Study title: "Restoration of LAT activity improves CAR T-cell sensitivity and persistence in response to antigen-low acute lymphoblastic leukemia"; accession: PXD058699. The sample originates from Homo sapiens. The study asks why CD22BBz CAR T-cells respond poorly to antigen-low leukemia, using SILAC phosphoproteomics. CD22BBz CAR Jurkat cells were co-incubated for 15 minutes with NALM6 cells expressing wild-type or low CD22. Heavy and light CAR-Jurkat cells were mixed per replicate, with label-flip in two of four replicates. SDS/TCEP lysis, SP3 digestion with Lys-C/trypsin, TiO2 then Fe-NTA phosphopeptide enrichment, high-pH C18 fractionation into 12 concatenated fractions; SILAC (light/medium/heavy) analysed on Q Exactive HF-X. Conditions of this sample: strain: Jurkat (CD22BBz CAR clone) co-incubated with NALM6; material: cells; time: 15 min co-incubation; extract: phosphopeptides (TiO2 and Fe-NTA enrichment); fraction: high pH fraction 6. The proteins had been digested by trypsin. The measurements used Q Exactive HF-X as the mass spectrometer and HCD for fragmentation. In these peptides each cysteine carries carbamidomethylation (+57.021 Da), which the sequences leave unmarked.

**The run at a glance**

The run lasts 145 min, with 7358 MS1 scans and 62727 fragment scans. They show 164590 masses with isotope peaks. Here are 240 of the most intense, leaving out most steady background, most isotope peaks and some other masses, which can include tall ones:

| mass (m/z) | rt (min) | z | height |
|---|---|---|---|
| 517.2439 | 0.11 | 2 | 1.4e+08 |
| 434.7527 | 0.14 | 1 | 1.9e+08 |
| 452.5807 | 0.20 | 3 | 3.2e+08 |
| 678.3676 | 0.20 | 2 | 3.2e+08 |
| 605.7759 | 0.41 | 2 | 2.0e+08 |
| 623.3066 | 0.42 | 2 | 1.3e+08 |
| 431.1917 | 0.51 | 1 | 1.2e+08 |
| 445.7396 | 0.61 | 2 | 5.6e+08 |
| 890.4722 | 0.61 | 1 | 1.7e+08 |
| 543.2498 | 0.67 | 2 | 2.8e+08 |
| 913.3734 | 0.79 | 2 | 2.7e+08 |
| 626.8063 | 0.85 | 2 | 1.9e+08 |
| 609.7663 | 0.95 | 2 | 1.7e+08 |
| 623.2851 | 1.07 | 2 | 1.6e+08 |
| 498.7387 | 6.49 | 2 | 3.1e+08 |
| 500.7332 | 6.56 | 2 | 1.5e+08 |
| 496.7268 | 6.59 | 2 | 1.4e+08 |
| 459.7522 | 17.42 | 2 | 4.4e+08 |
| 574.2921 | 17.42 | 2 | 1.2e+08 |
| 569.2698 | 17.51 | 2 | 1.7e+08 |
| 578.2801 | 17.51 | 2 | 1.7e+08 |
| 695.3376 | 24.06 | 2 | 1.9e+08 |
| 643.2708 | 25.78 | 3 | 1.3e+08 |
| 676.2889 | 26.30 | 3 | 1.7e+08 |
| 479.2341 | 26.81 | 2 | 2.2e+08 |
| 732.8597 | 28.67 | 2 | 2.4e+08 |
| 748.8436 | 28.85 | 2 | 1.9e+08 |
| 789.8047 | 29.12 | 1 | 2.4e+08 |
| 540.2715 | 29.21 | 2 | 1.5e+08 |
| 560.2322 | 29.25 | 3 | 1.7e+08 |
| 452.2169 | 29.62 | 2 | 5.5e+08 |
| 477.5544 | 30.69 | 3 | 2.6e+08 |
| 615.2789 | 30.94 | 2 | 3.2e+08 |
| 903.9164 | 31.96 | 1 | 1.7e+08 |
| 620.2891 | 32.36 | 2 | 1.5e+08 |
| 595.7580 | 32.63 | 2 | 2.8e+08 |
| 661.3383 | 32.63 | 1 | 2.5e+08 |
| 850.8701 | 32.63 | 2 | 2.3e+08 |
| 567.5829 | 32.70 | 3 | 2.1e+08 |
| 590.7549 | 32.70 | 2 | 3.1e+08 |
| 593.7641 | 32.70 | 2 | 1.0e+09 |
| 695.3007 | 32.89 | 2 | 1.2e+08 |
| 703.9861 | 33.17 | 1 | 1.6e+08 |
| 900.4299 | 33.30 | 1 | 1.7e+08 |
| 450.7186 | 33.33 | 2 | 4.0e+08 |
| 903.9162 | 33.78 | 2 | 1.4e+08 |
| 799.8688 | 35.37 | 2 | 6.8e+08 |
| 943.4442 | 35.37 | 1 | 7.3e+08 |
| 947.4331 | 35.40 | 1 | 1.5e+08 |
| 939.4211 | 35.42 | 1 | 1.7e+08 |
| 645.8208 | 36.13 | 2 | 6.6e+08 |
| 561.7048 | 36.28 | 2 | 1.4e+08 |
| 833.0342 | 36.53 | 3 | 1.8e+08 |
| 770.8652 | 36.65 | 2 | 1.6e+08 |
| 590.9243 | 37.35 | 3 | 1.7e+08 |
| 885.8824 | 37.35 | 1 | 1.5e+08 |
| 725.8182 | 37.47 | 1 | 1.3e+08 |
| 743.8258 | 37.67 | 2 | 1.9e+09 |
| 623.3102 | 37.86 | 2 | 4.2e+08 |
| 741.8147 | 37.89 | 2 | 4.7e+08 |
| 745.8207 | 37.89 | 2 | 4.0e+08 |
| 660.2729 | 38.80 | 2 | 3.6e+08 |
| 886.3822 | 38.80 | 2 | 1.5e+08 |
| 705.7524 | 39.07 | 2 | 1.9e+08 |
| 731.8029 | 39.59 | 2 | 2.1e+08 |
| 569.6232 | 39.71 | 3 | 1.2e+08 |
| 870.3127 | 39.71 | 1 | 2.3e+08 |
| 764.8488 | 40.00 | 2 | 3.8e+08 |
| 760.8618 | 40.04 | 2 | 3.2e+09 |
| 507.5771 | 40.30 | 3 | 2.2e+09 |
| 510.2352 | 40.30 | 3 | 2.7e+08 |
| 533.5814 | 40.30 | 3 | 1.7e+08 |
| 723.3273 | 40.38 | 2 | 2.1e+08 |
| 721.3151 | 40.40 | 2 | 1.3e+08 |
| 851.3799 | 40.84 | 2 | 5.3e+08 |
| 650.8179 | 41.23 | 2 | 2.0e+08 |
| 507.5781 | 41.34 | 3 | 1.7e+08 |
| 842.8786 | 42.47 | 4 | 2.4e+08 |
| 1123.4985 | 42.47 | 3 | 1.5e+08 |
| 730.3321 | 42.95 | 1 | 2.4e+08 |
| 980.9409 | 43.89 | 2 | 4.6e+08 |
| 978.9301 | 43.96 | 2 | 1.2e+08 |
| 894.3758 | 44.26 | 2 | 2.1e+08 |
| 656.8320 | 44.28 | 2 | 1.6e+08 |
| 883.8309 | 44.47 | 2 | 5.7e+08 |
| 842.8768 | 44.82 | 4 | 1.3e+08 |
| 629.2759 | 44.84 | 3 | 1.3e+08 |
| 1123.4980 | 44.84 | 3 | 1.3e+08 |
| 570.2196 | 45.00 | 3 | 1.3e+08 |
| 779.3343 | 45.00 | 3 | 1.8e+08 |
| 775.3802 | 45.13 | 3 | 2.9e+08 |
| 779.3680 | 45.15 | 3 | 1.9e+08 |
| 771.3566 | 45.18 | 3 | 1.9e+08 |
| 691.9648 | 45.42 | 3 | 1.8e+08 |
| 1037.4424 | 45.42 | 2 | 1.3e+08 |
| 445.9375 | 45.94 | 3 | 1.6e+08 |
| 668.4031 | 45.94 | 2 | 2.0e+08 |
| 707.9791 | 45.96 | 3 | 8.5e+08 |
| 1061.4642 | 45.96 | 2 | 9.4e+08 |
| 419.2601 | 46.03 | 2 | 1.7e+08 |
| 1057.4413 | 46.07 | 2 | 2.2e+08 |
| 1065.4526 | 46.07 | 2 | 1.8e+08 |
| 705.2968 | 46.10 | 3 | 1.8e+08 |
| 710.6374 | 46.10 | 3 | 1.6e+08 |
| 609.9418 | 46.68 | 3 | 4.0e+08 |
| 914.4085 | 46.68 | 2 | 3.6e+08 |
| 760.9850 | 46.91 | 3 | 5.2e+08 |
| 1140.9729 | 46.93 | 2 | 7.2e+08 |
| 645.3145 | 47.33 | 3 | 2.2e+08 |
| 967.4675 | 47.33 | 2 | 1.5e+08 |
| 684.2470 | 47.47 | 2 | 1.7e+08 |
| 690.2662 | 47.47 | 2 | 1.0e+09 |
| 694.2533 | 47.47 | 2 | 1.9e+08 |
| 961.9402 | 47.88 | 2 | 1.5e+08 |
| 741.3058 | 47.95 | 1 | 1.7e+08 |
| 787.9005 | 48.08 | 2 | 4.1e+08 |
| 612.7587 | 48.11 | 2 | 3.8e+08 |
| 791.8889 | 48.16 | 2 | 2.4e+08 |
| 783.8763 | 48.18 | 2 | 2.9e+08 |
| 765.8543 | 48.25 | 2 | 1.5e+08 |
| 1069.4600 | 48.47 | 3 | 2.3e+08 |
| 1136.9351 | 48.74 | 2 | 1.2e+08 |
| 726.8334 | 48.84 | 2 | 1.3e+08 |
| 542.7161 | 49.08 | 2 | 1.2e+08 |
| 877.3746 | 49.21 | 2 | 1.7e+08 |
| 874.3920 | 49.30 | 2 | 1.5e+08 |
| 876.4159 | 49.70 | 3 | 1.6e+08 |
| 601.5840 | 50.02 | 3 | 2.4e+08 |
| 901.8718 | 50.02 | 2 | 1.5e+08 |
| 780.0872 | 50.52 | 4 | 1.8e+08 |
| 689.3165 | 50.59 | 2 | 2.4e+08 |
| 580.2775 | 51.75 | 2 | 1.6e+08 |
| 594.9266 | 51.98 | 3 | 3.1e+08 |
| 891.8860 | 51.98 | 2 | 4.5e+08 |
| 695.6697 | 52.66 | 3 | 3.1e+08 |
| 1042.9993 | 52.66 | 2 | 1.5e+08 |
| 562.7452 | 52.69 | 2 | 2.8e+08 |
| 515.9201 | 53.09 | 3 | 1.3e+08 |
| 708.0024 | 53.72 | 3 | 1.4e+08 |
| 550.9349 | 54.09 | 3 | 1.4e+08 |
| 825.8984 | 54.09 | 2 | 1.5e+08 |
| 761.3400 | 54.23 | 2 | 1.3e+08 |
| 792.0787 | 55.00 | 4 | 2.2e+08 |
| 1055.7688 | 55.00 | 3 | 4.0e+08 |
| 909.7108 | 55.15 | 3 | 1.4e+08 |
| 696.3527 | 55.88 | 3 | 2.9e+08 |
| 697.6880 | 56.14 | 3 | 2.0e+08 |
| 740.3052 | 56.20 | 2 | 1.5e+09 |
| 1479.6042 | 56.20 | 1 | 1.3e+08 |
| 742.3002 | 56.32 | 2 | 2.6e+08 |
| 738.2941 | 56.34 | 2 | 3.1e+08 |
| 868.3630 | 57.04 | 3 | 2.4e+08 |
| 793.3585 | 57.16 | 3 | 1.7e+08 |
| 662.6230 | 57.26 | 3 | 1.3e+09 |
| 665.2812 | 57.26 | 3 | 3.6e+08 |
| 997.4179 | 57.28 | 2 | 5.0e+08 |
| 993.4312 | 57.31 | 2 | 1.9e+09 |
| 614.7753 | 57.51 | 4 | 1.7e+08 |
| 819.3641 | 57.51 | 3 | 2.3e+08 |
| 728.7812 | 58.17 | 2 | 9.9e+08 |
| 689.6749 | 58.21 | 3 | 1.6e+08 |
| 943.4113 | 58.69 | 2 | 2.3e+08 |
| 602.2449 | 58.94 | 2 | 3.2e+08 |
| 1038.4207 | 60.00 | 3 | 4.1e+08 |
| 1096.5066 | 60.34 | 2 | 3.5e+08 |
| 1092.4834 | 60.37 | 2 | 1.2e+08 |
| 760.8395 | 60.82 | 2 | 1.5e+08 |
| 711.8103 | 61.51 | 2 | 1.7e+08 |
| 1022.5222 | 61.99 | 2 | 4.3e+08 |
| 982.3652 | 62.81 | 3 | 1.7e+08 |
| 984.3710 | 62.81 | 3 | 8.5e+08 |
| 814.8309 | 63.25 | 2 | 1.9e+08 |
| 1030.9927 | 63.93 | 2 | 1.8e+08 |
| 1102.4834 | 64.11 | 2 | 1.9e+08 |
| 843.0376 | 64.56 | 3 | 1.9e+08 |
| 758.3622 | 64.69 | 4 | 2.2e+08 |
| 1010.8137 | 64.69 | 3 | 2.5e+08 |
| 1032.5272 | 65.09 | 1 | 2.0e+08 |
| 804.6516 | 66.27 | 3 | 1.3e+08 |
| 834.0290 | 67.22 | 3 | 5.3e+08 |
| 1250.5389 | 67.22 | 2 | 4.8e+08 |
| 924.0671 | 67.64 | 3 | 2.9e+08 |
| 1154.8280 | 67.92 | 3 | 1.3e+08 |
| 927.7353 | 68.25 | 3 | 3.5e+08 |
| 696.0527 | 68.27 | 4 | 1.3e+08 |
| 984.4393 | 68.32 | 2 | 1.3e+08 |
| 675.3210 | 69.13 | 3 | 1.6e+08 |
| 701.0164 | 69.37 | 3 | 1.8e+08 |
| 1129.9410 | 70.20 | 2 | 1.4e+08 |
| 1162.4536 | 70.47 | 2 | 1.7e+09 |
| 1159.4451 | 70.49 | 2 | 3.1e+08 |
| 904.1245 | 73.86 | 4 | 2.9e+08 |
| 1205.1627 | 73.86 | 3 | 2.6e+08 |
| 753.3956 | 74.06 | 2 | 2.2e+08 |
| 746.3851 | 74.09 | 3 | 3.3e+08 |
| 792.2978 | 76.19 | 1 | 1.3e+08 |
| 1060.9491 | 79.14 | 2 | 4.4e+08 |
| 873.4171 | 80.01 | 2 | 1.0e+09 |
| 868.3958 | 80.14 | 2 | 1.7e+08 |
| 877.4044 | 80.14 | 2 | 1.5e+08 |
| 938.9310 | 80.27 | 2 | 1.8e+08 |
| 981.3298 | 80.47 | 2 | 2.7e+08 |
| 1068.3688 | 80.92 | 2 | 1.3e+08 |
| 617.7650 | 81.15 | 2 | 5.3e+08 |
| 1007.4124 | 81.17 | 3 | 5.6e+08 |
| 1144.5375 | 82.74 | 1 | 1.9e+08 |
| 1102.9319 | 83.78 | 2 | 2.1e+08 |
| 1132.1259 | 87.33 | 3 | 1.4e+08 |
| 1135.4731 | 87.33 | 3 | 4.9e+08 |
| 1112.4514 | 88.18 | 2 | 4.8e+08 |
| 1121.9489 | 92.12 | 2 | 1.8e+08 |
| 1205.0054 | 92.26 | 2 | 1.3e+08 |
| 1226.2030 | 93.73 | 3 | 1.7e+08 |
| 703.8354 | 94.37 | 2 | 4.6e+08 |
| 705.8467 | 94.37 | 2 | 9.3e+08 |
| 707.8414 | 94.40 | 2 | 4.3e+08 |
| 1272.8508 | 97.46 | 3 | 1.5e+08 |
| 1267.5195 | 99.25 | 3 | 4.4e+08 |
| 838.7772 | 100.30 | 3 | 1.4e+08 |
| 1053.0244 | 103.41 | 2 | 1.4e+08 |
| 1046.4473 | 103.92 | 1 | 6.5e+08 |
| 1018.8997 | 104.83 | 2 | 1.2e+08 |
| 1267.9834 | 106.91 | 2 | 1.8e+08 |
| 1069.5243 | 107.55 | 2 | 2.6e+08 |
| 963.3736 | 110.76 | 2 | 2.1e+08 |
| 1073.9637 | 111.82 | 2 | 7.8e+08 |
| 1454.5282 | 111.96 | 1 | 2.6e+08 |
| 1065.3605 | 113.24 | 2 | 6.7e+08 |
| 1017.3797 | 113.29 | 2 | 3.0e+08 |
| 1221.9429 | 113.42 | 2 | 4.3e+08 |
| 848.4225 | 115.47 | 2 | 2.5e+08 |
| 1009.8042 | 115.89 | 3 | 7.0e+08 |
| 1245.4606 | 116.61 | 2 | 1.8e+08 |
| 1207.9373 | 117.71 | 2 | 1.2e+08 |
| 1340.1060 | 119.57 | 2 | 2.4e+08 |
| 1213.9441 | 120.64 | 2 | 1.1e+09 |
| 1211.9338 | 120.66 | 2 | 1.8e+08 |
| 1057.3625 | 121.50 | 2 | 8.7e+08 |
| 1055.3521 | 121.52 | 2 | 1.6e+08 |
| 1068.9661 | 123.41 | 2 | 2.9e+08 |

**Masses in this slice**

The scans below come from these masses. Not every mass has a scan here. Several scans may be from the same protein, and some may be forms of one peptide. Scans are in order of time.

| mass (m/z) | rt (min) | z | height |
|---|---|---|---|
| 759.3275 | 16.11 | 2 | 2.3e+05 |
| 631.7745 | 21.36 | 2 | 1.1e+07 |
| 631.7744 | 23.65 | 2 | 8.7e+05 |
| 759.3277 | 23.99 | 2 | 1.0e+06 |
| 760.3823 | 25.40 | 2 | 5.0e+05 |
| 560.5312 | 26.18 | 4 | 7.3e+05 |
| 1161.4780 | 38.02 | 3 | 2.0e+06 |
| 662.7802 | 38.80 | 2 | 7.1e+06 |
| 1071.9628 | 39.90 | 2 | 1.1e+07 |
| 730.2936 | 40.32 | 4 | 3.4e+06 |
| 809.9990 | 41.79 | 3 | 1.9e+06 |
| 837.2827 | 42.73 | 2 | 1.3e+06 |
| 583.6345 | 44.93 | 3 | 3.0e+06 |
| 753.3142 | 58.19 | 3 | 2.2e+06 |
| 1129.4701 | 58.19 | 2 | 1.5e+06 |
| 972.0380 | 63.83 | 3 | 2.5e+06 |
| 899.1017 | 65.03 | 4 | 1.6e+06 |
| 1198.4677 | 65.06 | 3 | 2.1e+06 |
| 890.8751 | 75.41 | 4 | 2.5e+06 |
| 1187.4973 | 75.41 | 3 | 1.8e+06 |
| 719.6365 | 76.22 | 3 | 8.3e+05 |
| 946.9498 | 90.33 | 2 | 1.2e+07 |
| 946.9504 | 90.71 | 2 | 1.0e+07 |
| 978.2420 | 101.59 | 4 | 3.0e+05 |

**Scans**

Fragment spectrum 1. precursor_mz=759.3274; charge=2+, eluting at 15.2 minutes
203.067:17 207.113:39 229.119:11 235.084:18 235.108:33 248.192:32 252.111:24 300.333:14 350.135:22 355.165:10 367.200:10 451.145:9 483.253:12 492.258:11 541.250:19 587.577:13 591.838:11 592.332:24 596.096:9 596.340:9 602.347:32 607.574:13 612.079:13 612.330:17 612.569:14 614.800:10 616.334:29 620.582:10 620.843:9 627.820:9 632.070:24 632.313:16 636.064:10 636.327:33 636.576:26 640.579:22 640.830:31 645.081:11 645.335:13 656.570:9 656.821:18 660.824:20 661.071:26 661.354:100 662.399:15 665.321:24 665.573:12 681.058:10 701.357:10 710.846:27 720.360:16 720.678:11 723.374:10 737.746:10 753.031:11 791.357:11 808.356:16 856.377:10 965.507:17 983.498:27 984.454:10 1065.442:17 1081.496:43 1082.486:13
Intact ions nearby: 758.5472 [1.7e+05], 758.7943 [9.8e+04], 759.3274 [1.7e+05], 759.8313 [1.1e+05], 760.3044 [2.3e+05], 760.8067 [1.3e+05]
Peak identities: 248.192 (y2 +PK(+4.03)); 602.347 (y5 +PEQ); 856.377 (y7 +SS(+79.97)); 1081.496 (y10 +PGA); 541.250 (y10++); 235.108 (b2 +YA); 350.135 (b3 +D); 492.258 (y10-H3PO4++); 207.113 (a2); 355.165 (PEQ internal)
Ranking: {"YADSPGASS(+79.97)PEQPK(+4.03)": "about even", "YADSPGAS(+79.97)SPEQPK(+4.03)": "less likely"}
The fragments leave the site open.
Source protein: ETS-related transcription factor Elf-1 (ELF1, P32519), if the peptide is right

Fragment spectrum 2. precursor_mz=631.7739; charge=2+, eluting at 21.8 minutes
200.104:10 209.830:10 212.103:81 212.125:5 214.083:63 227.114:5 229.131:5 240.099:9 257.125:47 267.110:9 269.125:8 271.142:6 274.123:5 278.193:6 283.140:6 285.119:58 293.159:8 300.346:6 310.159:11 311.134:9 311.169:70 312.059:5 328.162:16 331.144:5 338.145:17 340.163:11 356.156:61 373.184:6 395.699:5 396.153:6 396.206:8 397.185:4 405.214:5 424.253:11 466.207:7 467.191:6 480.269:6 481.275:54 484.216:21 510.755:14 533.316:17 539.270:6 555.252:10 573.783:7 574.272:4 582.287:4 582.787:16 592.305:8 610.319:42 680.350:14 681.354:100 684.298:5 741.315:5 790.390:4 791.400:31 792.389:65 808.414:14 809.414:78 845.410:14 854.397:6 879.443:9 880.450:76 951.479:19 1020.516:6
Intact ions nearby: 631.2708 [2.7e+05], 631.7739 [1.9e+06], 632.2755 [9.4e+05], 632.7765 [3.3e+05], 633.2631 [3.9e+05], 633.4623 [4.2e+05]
Peak identities: 311.169 (y2 +CK(+4.03)); 424.253 (y3 +L); 481.275 (y4 +G); 610.319 (y5 +E); 681.354 (y6 +A); 809.414 (y7 +Q); 405.214 (y7++); 880.450 (y8 +A); 951.479 (y9 +A); 312.059 (b3 +SGS(+79.97)); 293.159 (y2-H2O); 592.305 (y5-H2O); 791.400 (y7-H2O); 792.389 (y7-NH3); 396.206 (y7-H2O++); 1020.516 (y10-H3PO4); 510.755 (y10-H3PO4++); 539.270 (y11-H3PO4++); 214.083 (b3-H3PO4); 285.119 (b4-H3PO4); 356.156 (b5-H3PO4); 484.216 (b6-H3PO4); 555.252 (b7-H3PO4); 684.298 (b8-H3PO4); 741.315 (b9-H3PO4); 854.397 (b10-H3PO4); 582.787 (precursor-H3PO4++); 200.104 (AQ internal); 271.142 (AAQ internal); 274.123 (LC internal); 331.144 (GLC internal)
Ranking: {"SGS(+79.97)AAQAEGLCK(+4.03)": "almost certain"}
Source protein: Dol-P-Man:Man(5)GlcNAc(2)-PP-Dol alpha-1,3-mannosyltransferase (ALG3, Q92685)

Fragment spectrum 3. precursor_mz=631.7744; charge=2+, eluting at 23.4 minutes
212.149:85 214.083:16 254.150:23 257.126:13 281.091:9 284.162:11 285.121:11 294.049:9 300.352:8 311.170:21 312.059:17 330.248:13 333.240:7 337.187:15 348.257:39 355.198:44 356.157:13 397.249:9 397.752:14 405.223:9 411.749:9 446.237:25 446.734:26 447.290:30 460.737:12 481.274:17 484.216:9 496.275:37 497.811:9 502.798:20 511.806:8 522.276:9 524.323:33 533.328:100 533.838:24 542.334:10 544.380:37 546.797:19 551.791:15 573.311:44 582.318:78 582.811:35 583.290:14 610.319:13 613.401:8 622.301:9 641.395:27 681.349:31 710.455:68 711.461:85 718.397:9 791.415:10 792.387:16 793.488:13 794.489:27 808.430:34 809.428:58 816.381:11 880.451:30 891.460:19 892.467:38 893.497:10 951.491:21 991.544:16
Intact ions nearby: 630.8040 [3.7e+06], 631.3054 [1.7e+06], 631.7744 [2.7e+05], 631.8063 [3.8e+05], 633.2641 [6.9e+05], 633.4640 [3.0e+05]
The same precursor as scan 2, but 2 min later. A modification may sit on another residue here, which would move the fragments between the two sites. Recurring here: that scan's b3, y2, y4, y5, y6, y8 and y9.
Peak identities: 311.170 (y2 +CK(+4.03)); 481.274 (y4 +GL); 610.319 (y5 +E); 681.349 (y6 +A); 880.451 (y8 +AQ); 951.491 (y9 +A); 312.059 (b3 +S(+79.97)GS); 792.387 (y7-NH3); 214.083 (b3-H3PO4); 294.049 (b3-H2O); 285.121 (b4-H3PO4); 356.157 (b5-H3PO4); 484.216 (b6-H3PO4)
Ranking: {"S(+79.97)GSAAQAEGLCK(+4.03)": "about even", "SGS(+79.97)AAQAEGLCK(+4.03)": "about even"}
The fragments leave the site open.
Source protein: Dol-P-Man:Man(5)GlcNAc(2)-PP-Dol alpha-1,3-mannosyltransferase (ALG3, Q92685)

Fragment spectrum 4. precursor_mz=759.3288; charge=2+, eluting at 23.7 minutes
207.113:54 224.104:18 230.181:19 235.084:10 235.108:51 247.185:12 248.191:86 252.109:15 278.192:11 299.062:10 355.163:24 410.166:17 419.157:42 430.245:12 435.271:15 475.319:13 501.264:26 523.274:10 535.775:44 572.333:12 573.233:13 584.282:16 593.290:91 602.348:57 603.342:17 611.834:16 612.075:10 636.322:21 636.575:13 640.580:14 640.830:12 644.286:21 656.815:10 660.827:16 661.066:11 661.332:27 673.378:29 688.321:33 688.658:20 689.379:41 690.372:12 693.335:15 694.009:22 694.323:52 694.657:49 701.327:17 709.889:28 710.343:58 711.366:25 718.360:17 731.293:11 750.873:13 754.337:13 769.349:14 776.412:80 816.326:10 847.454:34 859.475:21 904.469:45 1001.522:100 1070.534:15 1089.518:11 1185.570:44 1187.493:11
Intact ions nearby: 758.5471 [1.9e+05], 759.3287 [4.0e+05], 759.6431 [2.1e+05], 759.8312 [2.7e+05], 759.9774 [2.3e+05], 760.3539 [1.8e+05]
Peak identities: 248.191 (y2 +PK(+4.03)); 602.348 (y5 +PEQ); 689.379 (y6 +S); 776.412 (y7 +S); 847.454 (y8 +A); 904.469 (y9 +G); 1001.522 (y10 +P); 501.264 (y10++); 235.108 (b2 +YA); 230.181 (y2-H2O); 1070.534 (y11-H3PO4); 535.775 (y11-H3PO4++); 1185.570 (y12-H3PO4); 593.290 (y12-H3PO4++); 419.157 (b4-H3PO4); 573.233 (b6-H3PO4); 207.113 (a2); 710.343 (precursor-H3PO4++); 355.163 (PEQ internal)
Ranking: {"YADS(+79.97)PGASSPEQPK(+4.03)": "almost certain"}
Source protein: ETS-related transcription factor Elf-1 (ELF1, P32519)

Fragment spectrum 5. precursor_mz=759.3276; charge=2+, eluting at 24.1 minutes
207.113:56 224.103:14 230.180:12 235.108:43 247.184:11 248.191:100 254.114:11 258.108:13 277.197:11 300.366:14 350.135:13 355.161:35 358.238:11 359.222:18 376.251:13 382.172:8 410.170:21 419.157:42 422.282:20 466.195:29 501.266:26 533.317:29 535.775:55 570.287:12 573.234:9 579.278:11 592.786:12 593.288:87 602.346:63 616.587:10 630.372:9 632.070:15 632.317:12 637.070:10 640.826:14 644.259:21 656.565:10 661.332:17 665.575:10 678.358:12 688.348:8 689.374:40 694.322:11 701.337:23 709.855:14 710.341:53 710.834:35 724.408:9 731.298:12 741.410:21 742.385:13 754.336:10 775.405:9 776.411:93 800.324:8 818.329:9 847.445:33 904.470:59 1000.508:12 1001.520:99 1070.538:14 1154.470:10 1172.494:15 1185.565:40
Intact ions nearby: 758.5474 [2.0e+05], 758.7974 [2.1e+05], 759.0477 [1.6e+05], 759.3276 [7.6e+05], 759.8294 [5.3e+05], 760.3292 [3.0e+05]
Same precursor as scan 4 and at about the same time. Shared peaks include that scan's y2, y5, y6, y7, y8, y9, y10 and y10++.
Peak identities: 248.191 (y2 +PK(+4.03)); 376.251 (y3 +Q); 602.346 (y5 +PE); 689.374 (y6 +S); 776.411 (y7 +S); 847.445 (y8 +A); 904.470 (y9 +G); 1001.520 (y10 +P); 501.266 (y10++); 235.108 (b2 +YA); 350.135 (b3 +D); 230.180 (y2-H2O); 358.238 (y3-H2O); 359.222 (y3-NH3); 1070.538 (y11-H3PO4); 535.775 (y11-H3PO4++); 1185.565 (y12-H3PO4); 593.288 (y12-H3PO4++); 419.157 (b4-H3PO4); 573.234 (b6-H3PO4); 731.298 (b8-H3PO4); 818.329 (b9-H3PO4); 1172.494 (b12-H3PO4); 207.113 (a2); 710.341 (precursor-H3PO4++); 258.108 (EQ internal); 355.161 (PEQ internal)
Ranking: {"YADS(+79.97)PGASSPEQPK(+4.03)": "almost certain"}
Source protein: ETS-related transcription factor Elf-1 (ELF1, P32519)

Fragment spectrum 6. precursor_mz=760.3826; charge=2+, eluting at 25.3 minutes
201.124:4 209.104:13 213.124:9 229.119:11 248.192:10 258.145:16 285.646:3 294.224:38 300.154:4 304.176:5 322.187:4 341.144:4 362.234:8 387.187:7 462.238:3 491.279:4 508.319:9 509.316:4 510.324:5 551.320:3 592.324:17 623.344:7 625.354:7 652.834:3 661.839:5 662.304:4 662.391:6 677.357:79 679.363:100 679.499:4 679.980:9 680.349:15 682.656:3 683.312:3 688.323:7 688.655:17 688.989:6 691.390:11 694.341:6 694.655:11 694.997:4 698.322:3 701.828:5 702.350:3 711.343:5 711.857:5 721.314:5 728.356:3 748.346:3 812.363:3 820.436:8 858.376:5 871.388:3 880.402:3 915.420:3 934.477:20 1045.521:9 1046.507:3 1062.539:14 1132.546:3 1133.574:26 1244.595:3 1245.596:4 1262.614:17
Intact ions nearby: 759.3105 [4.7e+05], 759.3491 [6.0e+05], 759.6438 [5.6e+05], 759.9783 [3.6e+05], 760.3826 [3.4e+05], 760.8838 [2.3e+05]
Peak identities: 248.192 (y2 +PK(+4.03)); 362.234 (y3 +N); 491.279 (y4 +E); 592.324 (y5 +T); 691.390 (y6 +V); 820.436 (y7 +E); 934.477 (y8 +N); 1062.539 (y9 +Q); 1133.574 (y10 +A); 1262.614 (y11 +E); 258.145 (b3 +SAV); 387.187 (b4 +E); 1245.596 (y11-NH3); 300.154 (AVE internal); 341.144 (ENP internal)
Ranking: {"SAVEAQNEVTENPK(+4.03)": "almost certain"}
Source protein: Leucine-rich repeat flightless-interacting protein 1 (LRRFIP1, Q32MZ4)

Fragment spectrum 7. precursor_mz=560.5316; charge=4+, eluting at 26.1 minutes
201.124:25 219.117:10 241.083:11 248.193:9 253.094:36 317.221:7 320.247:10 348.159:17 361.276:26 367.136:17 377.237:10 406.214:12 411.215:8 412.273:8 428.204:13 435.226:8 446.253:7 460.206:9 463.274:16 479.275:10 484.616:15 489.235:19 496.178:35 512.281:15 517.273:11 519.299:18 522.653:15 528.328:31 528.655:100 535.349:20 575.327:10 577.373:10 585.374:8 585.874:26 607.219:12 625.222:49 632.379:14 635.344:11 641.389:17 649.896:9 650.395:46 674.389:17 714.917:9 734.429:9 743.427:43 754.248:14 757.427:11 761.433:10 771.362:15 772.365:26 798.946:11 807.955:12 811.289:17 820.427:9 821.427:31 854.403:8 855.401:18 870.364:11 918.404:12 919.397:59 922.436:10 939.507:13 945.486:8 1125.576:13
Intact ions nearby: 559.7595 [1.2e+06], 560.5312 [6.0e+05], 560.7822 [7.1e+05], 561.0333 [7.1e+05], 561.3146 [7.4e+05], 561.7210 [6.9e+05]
Peak identities: 361.276 (y3 +PIK(+4.03)); 535.349 (y9++); 585.874 (y10++ +T); 650.395 (y11++ +E); 714.917 (y12++ +E); 743.427 (y13++ +G); 807.955 (y14++ +E); 253.094 (b2 +DH); 367.136 (b3 +N); 496.178 (b4 +E); 625.222 (b5 +E); 811.289 (b7 +EG); 641.389 (y11-H2O++); 734.429 (y13-H2O++); 798.946 (y14-H2O++)
Ranking: {"DHNEEEGEETGLR(+6.02)DEK(+4.03)PIK(+4.03)": "almost certain"}
Source protein: Leucine-rich repeat flightless-interacting protein 1 (LRRFIP1, Q32MZ4)

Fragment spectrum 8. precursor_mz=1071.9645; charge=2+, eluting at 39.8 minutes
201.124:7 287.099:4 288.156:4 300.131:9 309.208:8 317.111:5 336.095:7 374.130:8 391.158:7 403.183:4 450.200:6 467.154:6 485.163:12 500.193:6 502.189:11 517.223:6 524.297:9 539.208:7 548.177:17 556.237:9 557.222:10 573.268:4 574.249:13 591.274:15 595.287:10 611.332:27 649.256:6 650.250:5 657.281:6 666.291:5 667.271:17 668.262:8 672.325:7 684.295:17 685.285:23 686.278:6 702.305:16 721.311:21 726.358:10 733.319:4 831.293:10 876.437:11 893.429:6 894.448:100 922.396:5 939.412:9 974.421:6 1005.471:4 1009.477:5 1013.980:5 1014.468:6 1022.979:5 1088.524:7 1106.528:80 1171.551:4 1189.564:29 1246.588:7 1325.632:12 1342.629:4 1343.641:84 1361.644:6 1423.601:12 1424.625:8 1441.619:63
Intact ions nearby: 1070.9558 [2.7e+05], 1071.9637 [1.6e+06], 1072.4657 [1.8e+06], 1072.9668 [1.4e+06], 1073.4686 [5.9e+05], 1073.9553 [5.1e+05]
Peak identities: 309.208 (y3 +SAK(+4.03)); 524.297 (y6 +GGT); 611.332 (y7 +S); 726.358 (y8 +D); 894.448 (y10 +PA); 1009.477 (y11 +D); 1106.528 (y12 +P); 1441.619 (y15 +PGT(+79.97)); 721.311 (y15++); 201.124 (b2 +SL); 288.156 (b3 +S); 403.183 (b4 +D); 517.223 (b5 +N); 574.249 (b6 +G); 702.305 (b7 +Q); 876.437 (y10-H2O); 1088.524 (y12-H2O); 1189.564 (y13-H3PO4); 595.287 (y13-H3PO4++); 1246.588 (y14-H3PO4); 1343.641 (y15-H3PO4); 1423.601 (y15-H2O); 672.325 (y15-H3PO4++); 556.237 (b6-H2O); 557.222 (b6-NH3); 684.295 (b7-H2O); 685.285 (b7-NH3); 939.412 (b10-H3PO4); 1022.979 (precursor-H3PO4++); 287.099 (DNG internal); 300.131 (NGQ internal); 317.111 (SDN internal); 336.095 (PGT(+79.97) internal); 374.130 (SDNG internal); 548.177 (PGT(+79.97)PD internal)
Ranking: {"SLSDNGQPGT(+79.97)PDPADSGGTSAK(+4.03)": "almost certain"}
Source protein: Small subunit processome component 20 homolog (UTP20, O75691)

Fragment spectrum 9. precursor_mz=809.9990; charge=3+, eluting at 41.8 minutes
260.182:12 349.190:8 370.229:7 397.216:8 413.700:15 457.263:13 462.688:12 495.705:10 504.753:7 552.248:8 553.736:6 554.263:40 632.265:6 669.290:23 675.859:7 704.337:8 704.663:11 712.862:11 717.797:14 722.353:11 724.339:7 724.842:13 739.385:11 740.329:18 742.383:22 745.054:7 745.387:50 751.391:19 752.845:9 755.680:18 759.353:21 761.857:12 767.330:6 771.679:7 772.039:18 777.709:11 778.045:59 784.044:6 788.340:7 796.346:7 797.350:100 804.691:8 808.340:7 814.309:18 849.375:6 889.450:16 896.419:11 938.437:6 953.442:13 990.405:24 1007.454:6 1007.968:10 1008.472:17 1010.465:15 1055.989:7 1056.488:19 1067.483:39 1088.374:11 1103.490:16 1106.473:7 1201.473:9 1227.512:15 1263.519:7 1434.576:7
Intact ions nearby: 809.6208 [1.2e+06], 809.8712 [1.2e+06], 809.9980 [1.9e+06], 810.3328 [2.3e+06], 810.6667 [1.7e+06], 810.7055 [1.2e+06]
Peak identities: 554.263 (y6); 669.290 (y7 +D); 740.329 (y8 +A); 797.350 (y9 +G); 896.419 (y10 +V); 953.442 (y11 +G); 1010.465 (y12 +G); 1067.483 (y13 +G); 1227.512 (y14 +C); 349.190 (b3 +GR(+6.02)E); 1088.374 (b9); 1201.473 (b10 +L); 990.405 (b9-H3PO4); 495.705 (b9-H3PO4++); 1103.490 (b10-H3PO4); 552.248 (b10-H3PO4++); 1263.519 (b11-H3PO4); 632.265 (b11-H3PO4++); 1434.576 (b14-H3PO4); 717.797 (b14-H3PO4++); 767.330 (b15-H3PO4++)
Ranking: {"GR(+6.02)EPAS(+79.97)CEDLCGGGVGADGGGSDR(+6.02)": "highly likely"}
Source protein: Myosin light chain kinase, smooth muscle (MYLK, Q15746)

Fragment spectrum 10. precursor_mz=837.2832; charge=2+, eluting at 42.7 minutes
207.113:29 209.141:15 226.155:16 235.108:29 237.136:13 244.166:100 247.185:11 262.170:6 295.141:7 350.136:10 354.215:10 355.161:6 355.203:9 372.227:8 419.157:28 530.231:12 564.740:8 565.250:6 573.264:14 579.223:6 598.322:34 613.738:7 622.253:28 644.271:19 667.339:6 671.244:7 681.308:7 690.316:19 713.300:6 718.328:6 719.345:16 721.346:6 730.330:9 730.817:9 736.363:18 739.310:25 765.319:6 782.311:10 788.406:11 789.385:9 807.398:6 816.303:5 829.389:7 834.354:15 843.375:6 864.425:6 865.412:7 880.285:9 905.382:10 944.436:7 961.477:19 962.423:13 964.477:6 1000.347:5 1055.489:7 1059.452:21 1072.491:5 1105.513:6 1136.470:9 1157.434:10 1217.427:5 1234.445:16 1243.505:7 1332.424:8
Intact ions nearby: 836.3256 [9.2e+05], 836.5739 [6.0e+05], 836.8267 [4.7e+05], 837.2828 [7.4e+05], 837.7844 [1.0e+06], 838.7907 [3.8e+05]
Relative to scan 4, the neutral mass is about 155.91 Da heavier. Recurring here: that scan's b2. Shifted by that mass, divided by the ion's charge: that scan's y10 to 1157.434, y10++ to 579.223.
Peak identities: 244.166 (y2 +PK); 372.227 (y3 +Q); 598.322 (y5 +PE); 765.319 (y6 +S(+79.97)); 1157.434 (y10); 579.223 (y10++); 235.108 (b2 +YA); 350.136 (b3 +D); 226.155 (y2-H2O); 354.215 (y3-H2O); 355.203 (y3-NH3); 667.339 (y6-H3PO4); 905.382 (y8-H3PO4); 1059.452 (y10-H3PO4); 530.231 (y10-H3PO4++); 671.244 (y12-H3PO4++); 419.157 (b4-H3PO4); 644.271 (b7-H3PO4); 1332.424 (b12-H3PO4); 207.113 (a2); 355.161 (PEQ internal)
Ranking: {"YADS(+79.97)PGAS(+79.97)S(+79.97)PEQPK": "almost certain"}
Source protein: ETS-related transcription factor Elf-1 (ELF1, P32519)

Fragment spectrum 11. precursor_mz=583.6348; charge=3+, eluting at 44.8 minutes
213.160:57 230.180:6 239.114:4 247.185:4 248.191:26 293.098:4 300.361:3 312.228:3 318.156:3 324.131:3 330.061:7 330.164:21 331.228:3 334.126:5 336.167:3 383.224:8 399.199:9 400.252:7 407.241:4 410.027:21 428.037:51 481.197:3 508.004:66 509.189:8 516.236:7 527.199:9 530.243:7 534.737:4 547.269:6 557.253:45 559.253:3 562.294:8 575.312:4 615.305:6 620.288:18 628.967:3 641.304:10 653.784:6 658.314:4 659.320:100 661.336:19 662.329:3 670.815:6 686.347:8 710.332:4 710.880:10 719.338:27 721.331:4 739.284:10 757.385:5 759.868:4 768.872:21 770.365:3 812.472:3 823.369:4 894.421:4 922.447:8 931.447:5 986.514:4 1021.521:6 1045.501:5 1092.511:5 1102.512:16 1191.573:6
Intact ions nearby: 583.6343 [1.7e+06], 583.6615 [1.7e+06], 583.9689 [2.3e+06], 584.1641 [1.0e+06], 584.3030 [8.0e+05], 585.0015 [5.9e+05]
Peak identities: 248.191 (y2 +PK(+4.03)); 516.236 (y4 +ST(+79.97)); 615.305 (y5 +V); 686.347 (y6 +A); 757.385 (y7 +A); 931.447 (y9 +SS); 1045.501 (y10 +N); 1102.512 (y11 +G); 620.288 (y12++ +H); 670.815 (y13++ +T); 719.338 (y14++ +P); 768.872 (y15++ +V); 213.160 (b2 +LV); 312.228 (b3 +V); 230.180 (y2-H2O); 331.228 (y3-H3PO4); 710.332 (y14-H2O++); 759.868 (y15-H2O++); 318.156 (PTH-H2O internal); 336.167 (PTH internal)
Ranking: {"LVVPTHGNSSAAVST(+79.97)PK(+4.03)": "more likely than not", "LVVPTHGNSSAAVS(+79.97)TPK(+4.03)": "less likely"}
The fragments leave the site open.
Source protein: Meiosis regulator and mRNA stability factor 1 (MARF1, Q9Y4F3)

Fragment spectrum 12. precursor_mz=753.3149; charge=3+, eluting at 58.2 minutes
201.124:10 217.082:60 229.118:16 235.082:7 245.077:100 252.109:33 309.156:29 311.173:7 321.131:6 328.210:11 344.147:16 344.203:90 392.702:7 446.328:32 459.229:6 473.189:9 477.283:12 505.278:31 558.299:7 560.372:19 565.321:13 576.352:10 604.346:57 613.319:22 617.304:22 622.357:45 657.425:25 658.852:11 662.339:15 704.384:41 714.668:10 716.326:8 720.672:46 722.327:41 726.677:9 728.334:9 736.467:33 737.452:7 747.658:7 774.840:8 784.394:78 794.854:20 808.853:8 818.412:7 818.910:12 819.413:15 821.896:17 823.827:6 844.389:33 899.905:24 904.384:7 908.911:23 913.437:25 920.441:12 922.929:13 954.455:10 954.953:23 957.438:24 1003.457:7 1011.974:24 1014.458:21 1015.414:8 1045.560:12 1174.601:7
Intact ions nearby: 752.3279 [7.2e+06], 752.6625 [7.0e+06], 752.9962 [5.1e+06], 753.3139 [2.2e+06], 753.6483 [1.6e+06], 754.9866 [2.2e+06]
Peak identities: 344.203 (y2 +YR(+6.02)); 459.229 (y3 +D); 558.299 (y4 +V); 784.394 (y6 +PE); 392.702 (y6++); 913.437 (y7 +E); 1045.560 (y8 +K(+4.03)); 1174.601 (y9 +E); 245.077 (b2 +DE); 344.147 (b3 +V); 473.189 (b4 +E); 794.854 (y13-H3PO4++); 844.389 (y14-H3PO4++); 908.911 (y15-H3PO4++); 217.082 (a2)
Ranking: {"DEVEVS(+79.97)DDDEK(+4.03)EPEVDYR(+6.02)": "almost certain"}
Source protein: Myosin light chain kinase, smooth muscle (MYLK, Q15746)

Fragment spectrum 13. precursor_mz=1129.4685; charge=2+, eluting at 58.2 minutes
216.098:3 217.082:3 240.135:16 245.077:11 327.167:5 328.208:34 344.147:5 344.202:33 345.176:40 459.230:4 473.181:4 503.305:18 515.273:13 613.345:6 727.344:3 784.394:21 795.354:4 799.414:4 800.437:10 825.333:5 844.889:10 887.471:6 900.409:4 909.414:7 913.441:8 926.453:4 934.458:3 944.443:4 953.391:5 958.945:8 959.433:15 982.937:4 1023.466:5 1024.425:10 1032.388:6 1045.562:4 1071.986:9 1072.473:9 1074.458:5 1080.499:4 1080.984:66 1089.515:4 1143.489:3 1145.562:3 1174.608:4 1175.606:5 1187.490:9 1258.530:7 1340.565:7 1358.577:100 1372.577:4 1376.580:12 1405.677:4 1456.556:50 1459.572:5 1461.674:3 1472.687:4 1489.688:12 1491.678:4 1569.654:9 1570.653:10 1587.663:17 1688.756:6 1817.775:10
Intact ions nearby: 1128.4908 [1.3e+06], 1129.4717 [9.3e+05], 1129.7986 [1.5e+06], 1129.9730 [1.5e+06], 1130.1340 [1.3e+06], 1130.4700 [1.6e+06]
The same neutral mass as scan 12, in a different charge state and at about the same time. The peaks in common include that scan's b3, b4, y2, y3, y6, y7, y8 and y9.
Peak identities: 344.202 (y2 +YR(+6.02)); 459.230 (y3 +D); 784.394 (y6 +PEV); 913.441 (y7 +E); 1045.562 (y8 +K(+4.03)); 1174.608 (y9 +E); 245.077 (b2 +DE); 344.147 (b3 +V); 473.181 (b4 +E); 1376.580 (b12-H3PO4); 1456.556 (b12-H2O); 217.082 (a2); 1080.499 (precursor-H3PO4++); 1175.606 (y9 iso1)
Ranking: {"DEVEVS(+79.97)DDDEK(+4.03)EPEVDYR(+6.02)": "almost certain"}
Source protein: Myosin light chain kinase, smooth muscle (MYLK, Q15746)

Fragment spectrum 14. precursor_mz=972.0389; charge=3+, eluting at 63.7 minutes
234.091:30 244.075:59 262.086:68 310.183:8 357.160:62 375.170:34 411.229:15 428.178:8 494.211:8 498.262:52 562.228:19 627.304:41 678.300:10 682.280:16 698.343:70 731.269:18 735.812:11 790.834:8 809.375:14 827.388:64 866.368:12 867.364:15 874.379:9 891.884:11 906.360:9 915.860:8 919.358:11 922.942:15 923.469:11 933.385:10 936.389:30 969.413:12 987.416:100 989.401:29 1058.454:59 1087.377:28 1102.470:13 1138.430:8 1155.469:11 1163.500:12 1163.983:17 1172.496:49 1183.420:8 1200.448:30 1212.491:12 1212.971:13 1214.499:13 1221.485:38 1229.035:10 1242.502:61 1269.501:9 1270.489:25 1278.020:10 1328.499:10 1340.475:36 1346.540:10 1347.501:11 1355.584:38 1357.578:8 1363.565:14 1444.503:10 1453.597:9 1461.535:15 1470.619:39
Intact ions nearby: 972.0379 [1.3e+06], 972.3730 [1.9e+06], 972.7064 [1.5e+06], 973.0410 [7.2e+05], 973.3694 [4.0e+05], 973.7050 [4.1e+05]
Peak identities: 310.183 (y2 +ER(+6.02)); 411.229 (y3 +T); 498.262 (y4 +S); 627.304 (y5 +E); 698.343 (y6 +A); 827.388 (y7 +E); 987.416 (y8 +C); 494.211 (y8++); 1058.454 (y9 +A); 1340.475 (y11 +S(+79.97)D); 262.086 (b2 +CT); 375.170 (b3 +L); 867.364 (b7); 1461.535 (b12); 731.269 (b12++); 809.375 (y7-H2O); 969.413 (y8-H2O); 1155.469 (y10-H2O); 1242.502 (y11-H3PO4); 1355.584 (y12-H3PO4); 678.300 (y12-H3PO4++); 1470.619 (y13-H3PO4); 735.812 (y13-H3PO4++); 891.884 (y16-H3PO4++); 1221.485 (y21-H3PO4++); 1278.020 (y22-H3PO4++); 244.075 (b2-H2O); 357.160 (b3-H2O); 936.389 (b8-H3PO4); 1200.448 (b10-H2O); 1328.499 (b11-H2O); 1363.565 (b12-H3PO4); 1444.503 (b12-NH3); 682.280 (b12-H3PO4++); 234.091 (a2); 428.178 (PSQD internal)
Ranking: {"CTLPEHES(+79.97)PSQDIS(+79.97)DACEAESTER(+6.02)": "almost certain"}
Source protein: Leucine-rich repeat flightless-interacting protein 1 (LRRFIP1, Q32MZ4)

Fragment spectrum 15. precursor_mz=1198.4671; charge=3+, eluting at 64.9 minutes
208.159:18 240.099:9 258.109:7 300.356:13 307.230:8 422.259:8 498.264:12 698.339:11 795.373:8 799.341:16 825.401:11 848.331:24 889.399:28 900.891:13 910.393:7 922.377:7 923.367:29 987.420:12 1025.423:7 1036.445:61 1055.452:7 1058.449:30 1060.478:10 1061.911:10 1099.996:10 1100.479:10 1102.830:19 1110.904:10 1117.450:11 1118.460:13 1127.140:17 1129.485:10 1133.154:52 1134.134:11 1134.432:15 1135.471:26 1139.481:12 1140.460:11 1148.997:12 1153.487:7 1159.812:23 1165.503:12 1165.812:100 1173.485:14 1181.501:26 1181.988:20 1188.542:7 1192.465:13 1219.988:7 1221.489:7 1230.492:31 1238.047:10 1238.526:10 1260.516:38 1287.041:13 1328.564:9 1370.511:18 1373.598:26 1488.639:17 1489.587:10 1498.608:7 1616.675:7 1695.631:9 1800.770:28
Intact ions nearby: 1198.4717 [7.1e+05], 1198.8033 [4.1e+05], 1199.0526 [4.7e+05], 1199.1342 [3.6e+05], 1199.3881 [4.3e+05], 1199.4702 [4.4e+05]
Compared with scan 14, the neutral mass is about 679.28 Da heavier. Shared peaks include that scan's y4, y6, y8 and y9.
Peak identities: 498.264 (y4); 698.339 (y6 +AE); 987.420 (y8 +CE); 1058.449 (y9 +A); 1173.485 (y10 +D); 1260.516 (y11 +S); 1373.598 (y12 +I); 1488.639 (y13 +D); 1616.675 (y14 +Q); 1800.770 (y16 +PS); 900.891 (y16++); 1117.450 (y19++ +HES(+79.97)); 1230.492 (y21++ +PE); 1287.041 (y22++ +L); 1134.432 (b9); 1110.904 (b18++); 1181.501 (y21-H3PO4++); 1221.489 (y21-H2O++); 1238.047 (y22-H3PO4++); 1328.564 (y23-H2O++); 923.367 (b8-H3PO4); 1036.445 (b9-H3PO4); 1695.631 (b14-H3PO4); 848.331 (b14-H3PO4++); 1061.911 (b18-H3PO4++); 1118.460 (b19-H3PO4++); 1165.812 (precursor-H3PO4+++); 1192.465 (precursor-H2O+++)
Ranking: {"S(+79.97)EDADR(+6.02)CTLPEHES(+79.97)PSQDISDACEAESTER(+6.02)": "highly likely", "SEDADR(+6.02)CT(+79.97)LPEHES(+79.97)PSQDISDACEAESTER(+6.02)": "less likely"}
The fragments leave the site open.
Source protein: Leucine-rich repeat flightless-interacting protein 1 (LRRFIP1, Q32MZ4)

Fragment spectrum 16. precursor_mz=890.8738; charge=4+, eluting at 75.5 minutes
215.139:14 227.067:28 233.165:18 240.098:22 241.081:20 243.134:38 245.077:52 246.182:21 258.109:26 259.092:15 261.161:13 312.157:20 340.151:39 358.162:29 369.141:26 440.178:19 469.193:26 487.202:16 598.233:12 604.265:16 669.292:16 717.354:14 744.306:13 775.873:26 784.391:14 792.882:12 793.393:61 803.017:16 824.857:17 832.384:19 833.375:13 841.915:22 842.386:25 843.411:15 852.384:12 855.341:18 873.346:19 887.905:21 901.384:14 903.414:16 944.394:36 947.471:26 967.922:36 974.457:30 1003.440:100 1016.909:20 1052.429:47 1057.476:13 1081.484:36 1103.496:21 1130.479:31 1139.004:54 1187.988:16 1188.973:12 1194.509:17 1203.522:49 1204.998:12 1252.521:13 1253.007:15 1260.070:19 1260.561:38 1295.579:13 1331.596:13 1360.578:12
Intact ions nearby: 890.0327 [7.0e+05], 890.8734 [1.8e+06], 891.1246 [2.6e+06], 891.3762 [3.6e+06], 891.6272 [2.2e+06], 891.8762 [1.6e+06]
Peak identities: 246.182 (y2 +VK); 947.471 (y8); 901.384 (y15++); 1016.909 (y17++ +CA); 1052.429 (y18++ +A); 1130.479 (y20++ +GV); 1187.988 (y21++ +D); 1252.521 (y22++ +E); 245.077 (b2 +ED); 358.162 (b3 +L); 487.202 (b4 +E); 744.306 (b6 +EQ); 873.346 (b7 +E); 944.394 (b8 +A); 1057.476 (b9 +L); 1260.561 (y11-H3PO4); 1331.596 (y12-H3PO4); 852.384 (y15-H3PO4++); 887.905 (y16-H3PO4++); 967.922 (y17-H3PO4++); 1003.440 (y18-H3PO4++); 1081.484 (y20-H3PO4++); 1139.004 (y21-H3PO4++); 1203.522 (y22-H3PO4++); 1260.070 (y23-H3PO4++); 1295.579 (y24-H3PO4++); 227.067 (b2-H2O); 340.151 (b3-H2O); 469.193 (b4-H2O); 598.233 (b5-H2O); 855.341 (b7-H2O); 215.139 (LE-CO internal); 240.098 (EQ-H2O internal); 241.081 (EE-H2O internal); 243.134 (LE internal); 258.109 (EQ internal); 259.092 (EE internal)
Ranking: {"EDLEEQEALEDGVACADEKAES(+79.97)DGEEKEEVK": "almost certain"}
Source protein: Small subunit processome component 20 homolog (UTP20, O75691)

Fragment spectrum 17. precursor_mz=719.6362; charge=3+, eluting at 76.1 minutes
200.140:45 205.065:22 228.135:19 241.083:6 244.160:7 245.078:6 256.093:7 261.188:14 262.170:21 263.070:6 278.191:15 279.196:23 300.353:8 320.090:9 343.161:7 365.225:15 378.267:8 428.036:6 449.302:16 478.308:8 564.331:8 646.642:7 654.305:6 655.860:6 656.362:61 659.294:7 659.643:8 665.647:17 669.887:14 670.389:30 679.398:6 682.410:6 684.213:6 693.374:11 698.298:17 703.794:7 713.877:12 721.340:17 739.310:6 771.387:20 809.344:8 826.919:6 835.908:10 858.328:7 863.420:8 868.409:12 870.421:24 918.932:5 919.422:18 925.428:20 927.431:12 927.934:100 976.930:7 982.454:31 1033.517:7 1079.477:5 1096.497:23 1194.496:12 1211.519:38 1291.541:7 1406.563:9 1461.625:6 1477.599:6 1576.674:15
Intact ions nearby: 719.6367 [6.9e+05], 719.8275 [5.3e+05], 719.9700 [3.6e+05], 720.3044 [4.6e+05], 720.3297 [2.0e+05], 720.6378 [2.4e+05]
Peak identities: 279.196 (y2 +QK(+4.03)); 378.267 (y3 +V); 449.302 (y4 +A); 564.331 (y5 +D); 693.374 (y6 +E); 656.362 (y11++); 713.877 (y12++ +D); 771.387 (y13++ +D); 835.908 (y14++ +E); 919.422 (y15++ +S(+79.97)); 976.930 (y16++ +D); 205.065 (b2 +GM(+15.99)); 320.090 (b3 +D); 261.188 (y2-H2O); 262.170 (y2-NH3); 826.919 (y14-H2O++); 870.421 (y15-H3PO4++); 927.934 (y16-H3PO4++); 256.093 (b3-CH4SO); 200.140 (VQ-CO internal); 228.135 (VQ internal); 245.078 (ED internal); 263.070 (M(+15.99)D internal)
Ranking: {"GM(+15.99)DS(+79.97)EDDLR(+6.02)DEVEDAVQK(+4.03)": "almost certain"}
Source protein: OTU domain-containing protein 3 (OTUD3, Q5T2D3)

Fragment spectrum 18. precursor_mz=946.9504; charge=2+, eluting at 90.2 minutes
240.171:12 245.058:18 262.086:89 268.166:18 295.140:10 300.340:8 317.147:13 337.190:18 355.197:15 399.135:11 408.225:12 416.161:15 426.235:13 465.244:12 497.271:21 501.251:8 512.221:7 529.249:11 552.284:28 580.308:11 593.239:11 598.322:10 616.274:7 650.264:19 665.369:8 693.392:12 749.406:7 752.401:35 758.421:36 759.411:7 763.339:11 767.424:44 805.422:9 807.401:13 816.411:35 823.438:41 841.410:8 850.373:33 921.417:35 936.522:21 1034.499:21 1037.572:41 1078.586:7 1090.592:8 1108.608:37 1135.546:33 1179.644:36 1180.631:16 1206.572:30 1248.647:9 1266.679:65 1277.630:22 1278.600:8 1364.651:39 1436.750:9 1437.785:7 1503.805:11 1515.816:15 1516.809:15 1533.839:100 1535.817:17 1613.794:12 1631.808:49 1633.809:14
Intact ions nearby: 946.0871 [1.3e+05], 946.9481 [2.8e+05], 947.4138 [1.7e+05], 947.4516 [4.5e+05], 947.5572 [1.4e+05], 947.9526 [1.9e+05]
Peak identities: 268.166 (y2 +SR(+6.02)); 593.239 (y5 +GTS(+79.97)); 650.264 (y6 +G); 763.339 (y7 +L); 850.373 (y8 +S); 921.417 (y9 +A); 1034.499 (y10 +L); 1135.546 (y11 +T); 1206.572 (y12 +A); 1277.630 (y13 +A); 1364.651 (y14 +S); 1631.808 (y17 +PGL); 816.411 (y17++); 262.086 (b2 +NM(+15.99)); 416.161 (b4 +PG); 529.249 (b5 +L); 616.274 (b6 +S); 337.190 (y3-H3PO4); 552.284 (y6-H3PO4); 665.369 (y7-H3PO4); 752.401 (y8-H3PO4); 823.438 (y9-H3PO4); 936.522 (y10-H3PO4); 1037.572 (y11-H3PO4); 1108.608 (y12-H3PO4); 1179.644 (y13-H3PO4); 1266.679 (y14-H3PO4); 1533.839 (y17-H3PO4); 1613.794 (y17-H2O); 767.424 (y17-H3PO4++); 807.401 (y17-H2O++); 245.058 (b2-NH3); 295.140 (b3-CH4SO); 399.135 (b4-NH3); 465.244 (b5-CH4SO); 512.221 (b5-NH3); 501.251 (a5); 355.197 (PGLS internal); 426.235 (PGLSA internal); 497.271 (PGLSAA internal)
Ranking: {"NM(+15.99)PGLSAATLASLGGTS(+79.97)SR(+6.02)": "more likely than not", "NM(+15.99)PGLSAATLASLGGT(+79.97)SSR(+6.02)": "less likely", "NM(+15.99)PGLSAATLASLGGTSS(+79.97)R(+6.02)": "less likely"}
The fragments leave the site open.
Source protein: Leucine-rich repeat flightless-interacting protein 1 (LRRFIP1, Q32MZ4)

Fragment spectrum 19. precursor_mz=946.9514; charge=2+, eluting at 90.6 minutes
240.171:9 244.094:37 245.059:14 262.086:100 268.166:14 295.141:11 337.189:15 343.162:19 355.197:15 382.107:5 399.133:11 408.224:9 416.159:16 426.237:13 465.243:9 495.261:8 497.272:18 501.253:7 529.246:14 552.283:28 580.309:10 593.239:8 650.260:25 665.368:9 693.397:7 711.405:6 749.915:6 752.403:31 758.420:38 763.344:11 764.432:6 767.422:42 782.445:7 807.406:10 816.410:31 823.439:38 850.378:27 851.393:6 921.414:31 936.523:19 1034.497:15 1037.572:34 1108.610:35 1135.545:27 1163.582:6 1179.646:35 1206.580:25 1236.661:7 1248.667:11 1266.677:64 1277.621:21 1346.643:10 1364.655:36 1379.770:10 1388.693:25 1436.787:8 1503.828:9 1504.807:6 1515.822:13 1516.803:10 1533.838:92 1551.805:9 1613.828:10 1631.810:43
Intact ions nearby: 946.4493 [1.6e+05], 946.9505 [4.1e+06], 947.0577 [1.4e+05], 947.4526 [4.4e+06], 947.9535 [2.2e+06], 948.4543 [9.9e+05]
Peak identities: 593.239 (y5); 650.260 (y6 +G); 763.344 (y7 +L); 850.378 (y8 +S); 921.414 (y9 +A); 1034.497 (y10 +L); 1135.545 (y11 +T); 1206.580 (y12 +A); 1277.621 (y13 +A); 1364.655 (y14 +S); 1631.810 (y17 +PGL); 816.410 (y17++); 262.086 (b2 +NM(+15.99)); 416.159 (b4 +PG); 529.246 (b5 +L); 337.189 (y3-H3PO4); 495.261 (y5-H3PO4); 552.283 (y6-H3PO4); 665.368 (y7-H3PO4); 752.403 (y8-H3PO4); 823.439 (y9-H3PO4); 936.523 (y10-H3PO4); 1037.572 (y11-H3PO4); 1108.610 (y12-H3PO4); 1179.646 (y13-H3PO4); 1266.677 (y14-H3PO4); 1346.643 (y14-H2O); 1379.770 (y15-H3PO4); 1436.787 (y16-H3PO4); 1533.838 (y17-H3PO4); 767.422 (y17-H3PO4++); 807.406 (y17-H2O++); 245.059 (b2-NH3); 295.141 (b3-CH4SO); 399.133 (b4-NH3); 465.243 (b5-CH4SO); 1236.661 (b14-CH4SO); 501.253 (a5); 268.166 (PGL internal); 355.197 (PGLS internal); 426.237 (PGLSA internal); 497.272 (PGLSAA internal)
Ranking: {"NM(+15.99)PGLSAATLASLGGTS(+79.97)SR(+6.02)": "more likely than not", "NM(+15.99)PGLSAATLASLGGT(+79.97)SSR(+6.02)": "less likely", "NM(+15.99)PGLSAATLASLGGTSS(+79.97)R(+6.02)": "less likely"}
The fragments leave the site open.
Source protein: Leucine-rich repeat flightless-interacting protein 1 (LRRFIP1, Q32MZ4)

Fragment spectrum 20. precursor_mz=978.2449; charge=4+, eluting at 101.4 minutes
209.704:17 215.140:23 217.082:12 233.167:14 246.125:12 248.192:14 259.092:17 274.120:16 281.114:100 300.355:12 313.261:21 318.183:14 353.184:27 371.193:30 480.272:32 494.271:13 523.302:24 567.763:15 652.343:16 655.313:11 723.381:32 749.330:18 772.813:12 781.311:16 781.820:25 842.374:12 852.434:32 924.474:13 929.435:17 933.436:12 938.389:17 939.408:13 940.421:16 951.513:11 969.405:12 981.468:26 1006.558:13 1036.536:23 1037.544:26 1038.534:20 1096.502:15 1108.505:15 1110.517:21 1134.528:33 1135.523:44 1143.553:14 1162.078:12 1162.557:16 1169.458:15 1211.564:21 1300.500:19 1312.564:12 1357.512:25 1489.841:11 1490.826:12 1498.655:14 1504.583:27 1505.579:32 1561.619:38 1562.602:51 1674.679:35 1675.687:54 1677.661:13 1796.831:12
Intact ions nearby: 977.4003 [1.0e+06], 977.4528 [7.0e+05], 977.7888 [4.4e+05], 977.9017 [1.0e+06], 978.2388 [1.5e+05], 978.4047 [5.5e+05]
Peak identities: 313.261 (y2 +K(+4.03)R(+6.02)); 749.330 (y12++); 1162.557 (y19++); 371.193 (b3 +EIQ); 852.434 (b8); 1489.841 (b14); 1162.078 (y20-H3PO4++); 353.184 (b3-H2O); 215.140 (a2)
Ranking: {"EIQISPSPK(+4.03)PHASLPPLPLYDQPPSS(+79.97)PYPS(+79.97)PDK(+4.03)R(+6.02)": "less likely", "EIQISPSPK(+4.03)PHASLPPLPLYDQPPS(+79.97)S(+79.97)PYPSPDK(+4.03)R(+6.02)": "less likely", "EIQISPSPK(+4.03)PHASLPPLPLYDQPPS(+79.97)SPYPS(+79.97)PDK(+4.03)R(+6.02)": "less likely"}
The fragments leave the site open.
Source protein: F-BAR and double SH3 domains protein 2 (FCHSD2, O94868), if the peptide is right

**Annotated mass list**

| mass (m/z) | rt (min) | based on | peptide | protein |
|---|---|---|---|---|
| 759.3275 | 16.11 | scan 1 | YADSPGASS(+79.97)PEQPK(+4.03) (uncertain) | ELF1, if the peptide is right |
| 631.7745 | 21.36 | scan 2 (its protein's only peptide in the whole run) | SGS(+79.97)AAQAEGLCK(+4.03) | ALG3 (rests on one peptide) |
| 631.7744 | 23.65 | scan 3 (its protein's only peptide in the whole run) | S(+79.97)GSAAQAEGLCK(+4.03) (site uncertain) | ALG3 (rests on one peptide) |
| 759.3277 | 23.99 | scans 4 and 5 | YADS(+79.97)PGASSPEQPK(+4.03) | ELF1 |
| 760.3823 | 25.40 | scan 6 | SAVEAQNEVTENPK(+4.03) | LRRFIP1 |
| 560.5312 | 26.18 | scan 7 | DHNEEEGEETGLR(+6.02)DEK(+4.03)PIK(+4.03) | LRRFIP1 |
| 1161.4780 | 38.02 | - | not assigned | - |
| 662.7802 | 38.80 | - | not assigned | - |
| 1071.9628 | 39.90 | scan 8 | SLSDNGQPGT(+79.97)PDPADSGGTSAK(+4.03) | UTP20 |
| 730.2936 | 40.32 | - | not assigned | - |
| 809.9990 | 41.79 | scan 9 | GR(+6.02)EPAS(+79.97)CEDLCGGGVGADGGGSDR(+6.02) | MYLK |
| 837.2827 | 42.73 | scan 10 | YADS(+79.97)PGAS(+79.97)S(+79.97)PEQPK | ELF1 |
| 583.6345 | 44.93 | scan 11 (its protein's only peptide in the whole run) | LVVPTHGNSSAAVST(+79.97)PK(+4.03) (site uncertain) | MARF1 (rests on one peptide) |
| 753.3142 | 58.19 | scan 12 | DEVEVS(+79.97)DDDEK(+4.03)EPEVDYR(+6.02) | MYLK |
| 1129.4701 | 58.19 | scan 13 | DEVEVS(+79.97)DDDEK(+4.03)EPEVDYR(+6.02) | MYLK |
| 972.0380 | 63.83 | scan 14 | CTLPEHES(+79.97)PSQDIS(+79.97)DACEAESTER(+6.02) | LRRFIP1 |
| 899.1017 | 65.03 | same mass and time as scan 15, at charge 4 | S(+79.97)EDADR(+6.02)CTLPEHES(+79.97)PSQDISDACEAESTER(+6.02) (site uncertain) | LRRFIP1 |
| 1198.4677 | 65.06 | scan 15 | S(+79.97)EDADR(+6.02)CTLPEHES(+79.97)PSQDISDACEAESTER(+6.02) (site uncertain) | LRRFIP1 |
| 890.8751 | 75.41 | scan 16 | EDLEEQEALEDGVACADEKAES(+79.97)DGEEKEEVK | UTP20 |
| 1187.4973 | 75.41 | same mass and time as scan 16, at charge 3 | EDLEEQEALEDGVACADEKAES(+79.97)DGEEKEEVK | UTP20 |
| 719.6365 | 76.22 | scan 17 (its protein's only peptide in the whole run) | GM(+15.99)DS(+79.97)EDDLR(+6.02)DEVEDAVQK(+4.03) | OTUD3 (rests on one peptide) |
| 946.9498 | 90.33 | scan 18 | NM(+15.99)PGLSAATLASLGGTS(+79.97)SR(+6.02) (site uncertain) | LRRFIP1 |
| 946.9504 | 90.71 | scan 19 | NM(+15.99)PGLSAATLASLGGTS(+79.97)SR(+6.02) (site uncertain) | LRRFIP1 |
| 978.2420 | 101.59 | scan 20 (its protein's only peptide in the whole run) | EIQISPSPK(+4.03)PHASLPPLPLYDQPPSS(+79.97)PYPS(+79.97)PDK(+4.03)R(+6.02) (only a guess) | FCHSD2, if the peptide is right (rests on one peptide) |

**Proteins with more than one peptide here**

- Scans 6, 7, 14, 15, 18 and 19: 5 peptides of Leucine-rich repeat flightless-interacting protein 1 (LRRFIP1, Q32MZ4). These scans cover residues 99-117, 497-515, 618-631 and 720-749 of its 808 residues.
- Scans 8 and 16: 2 peptides of Small subunit processome component 20 homolog (UTP20, O75691). These scans cover residues 1732-1753 and 2580-2610 of its 2785 residues.
- Scans 9, 12 and 13: 2 peptides of Myosin light chain kinase, smooth muscle (MYLK, Q15746). These scans cover residues 822-845 and 1433-1450 of its 1914 residues.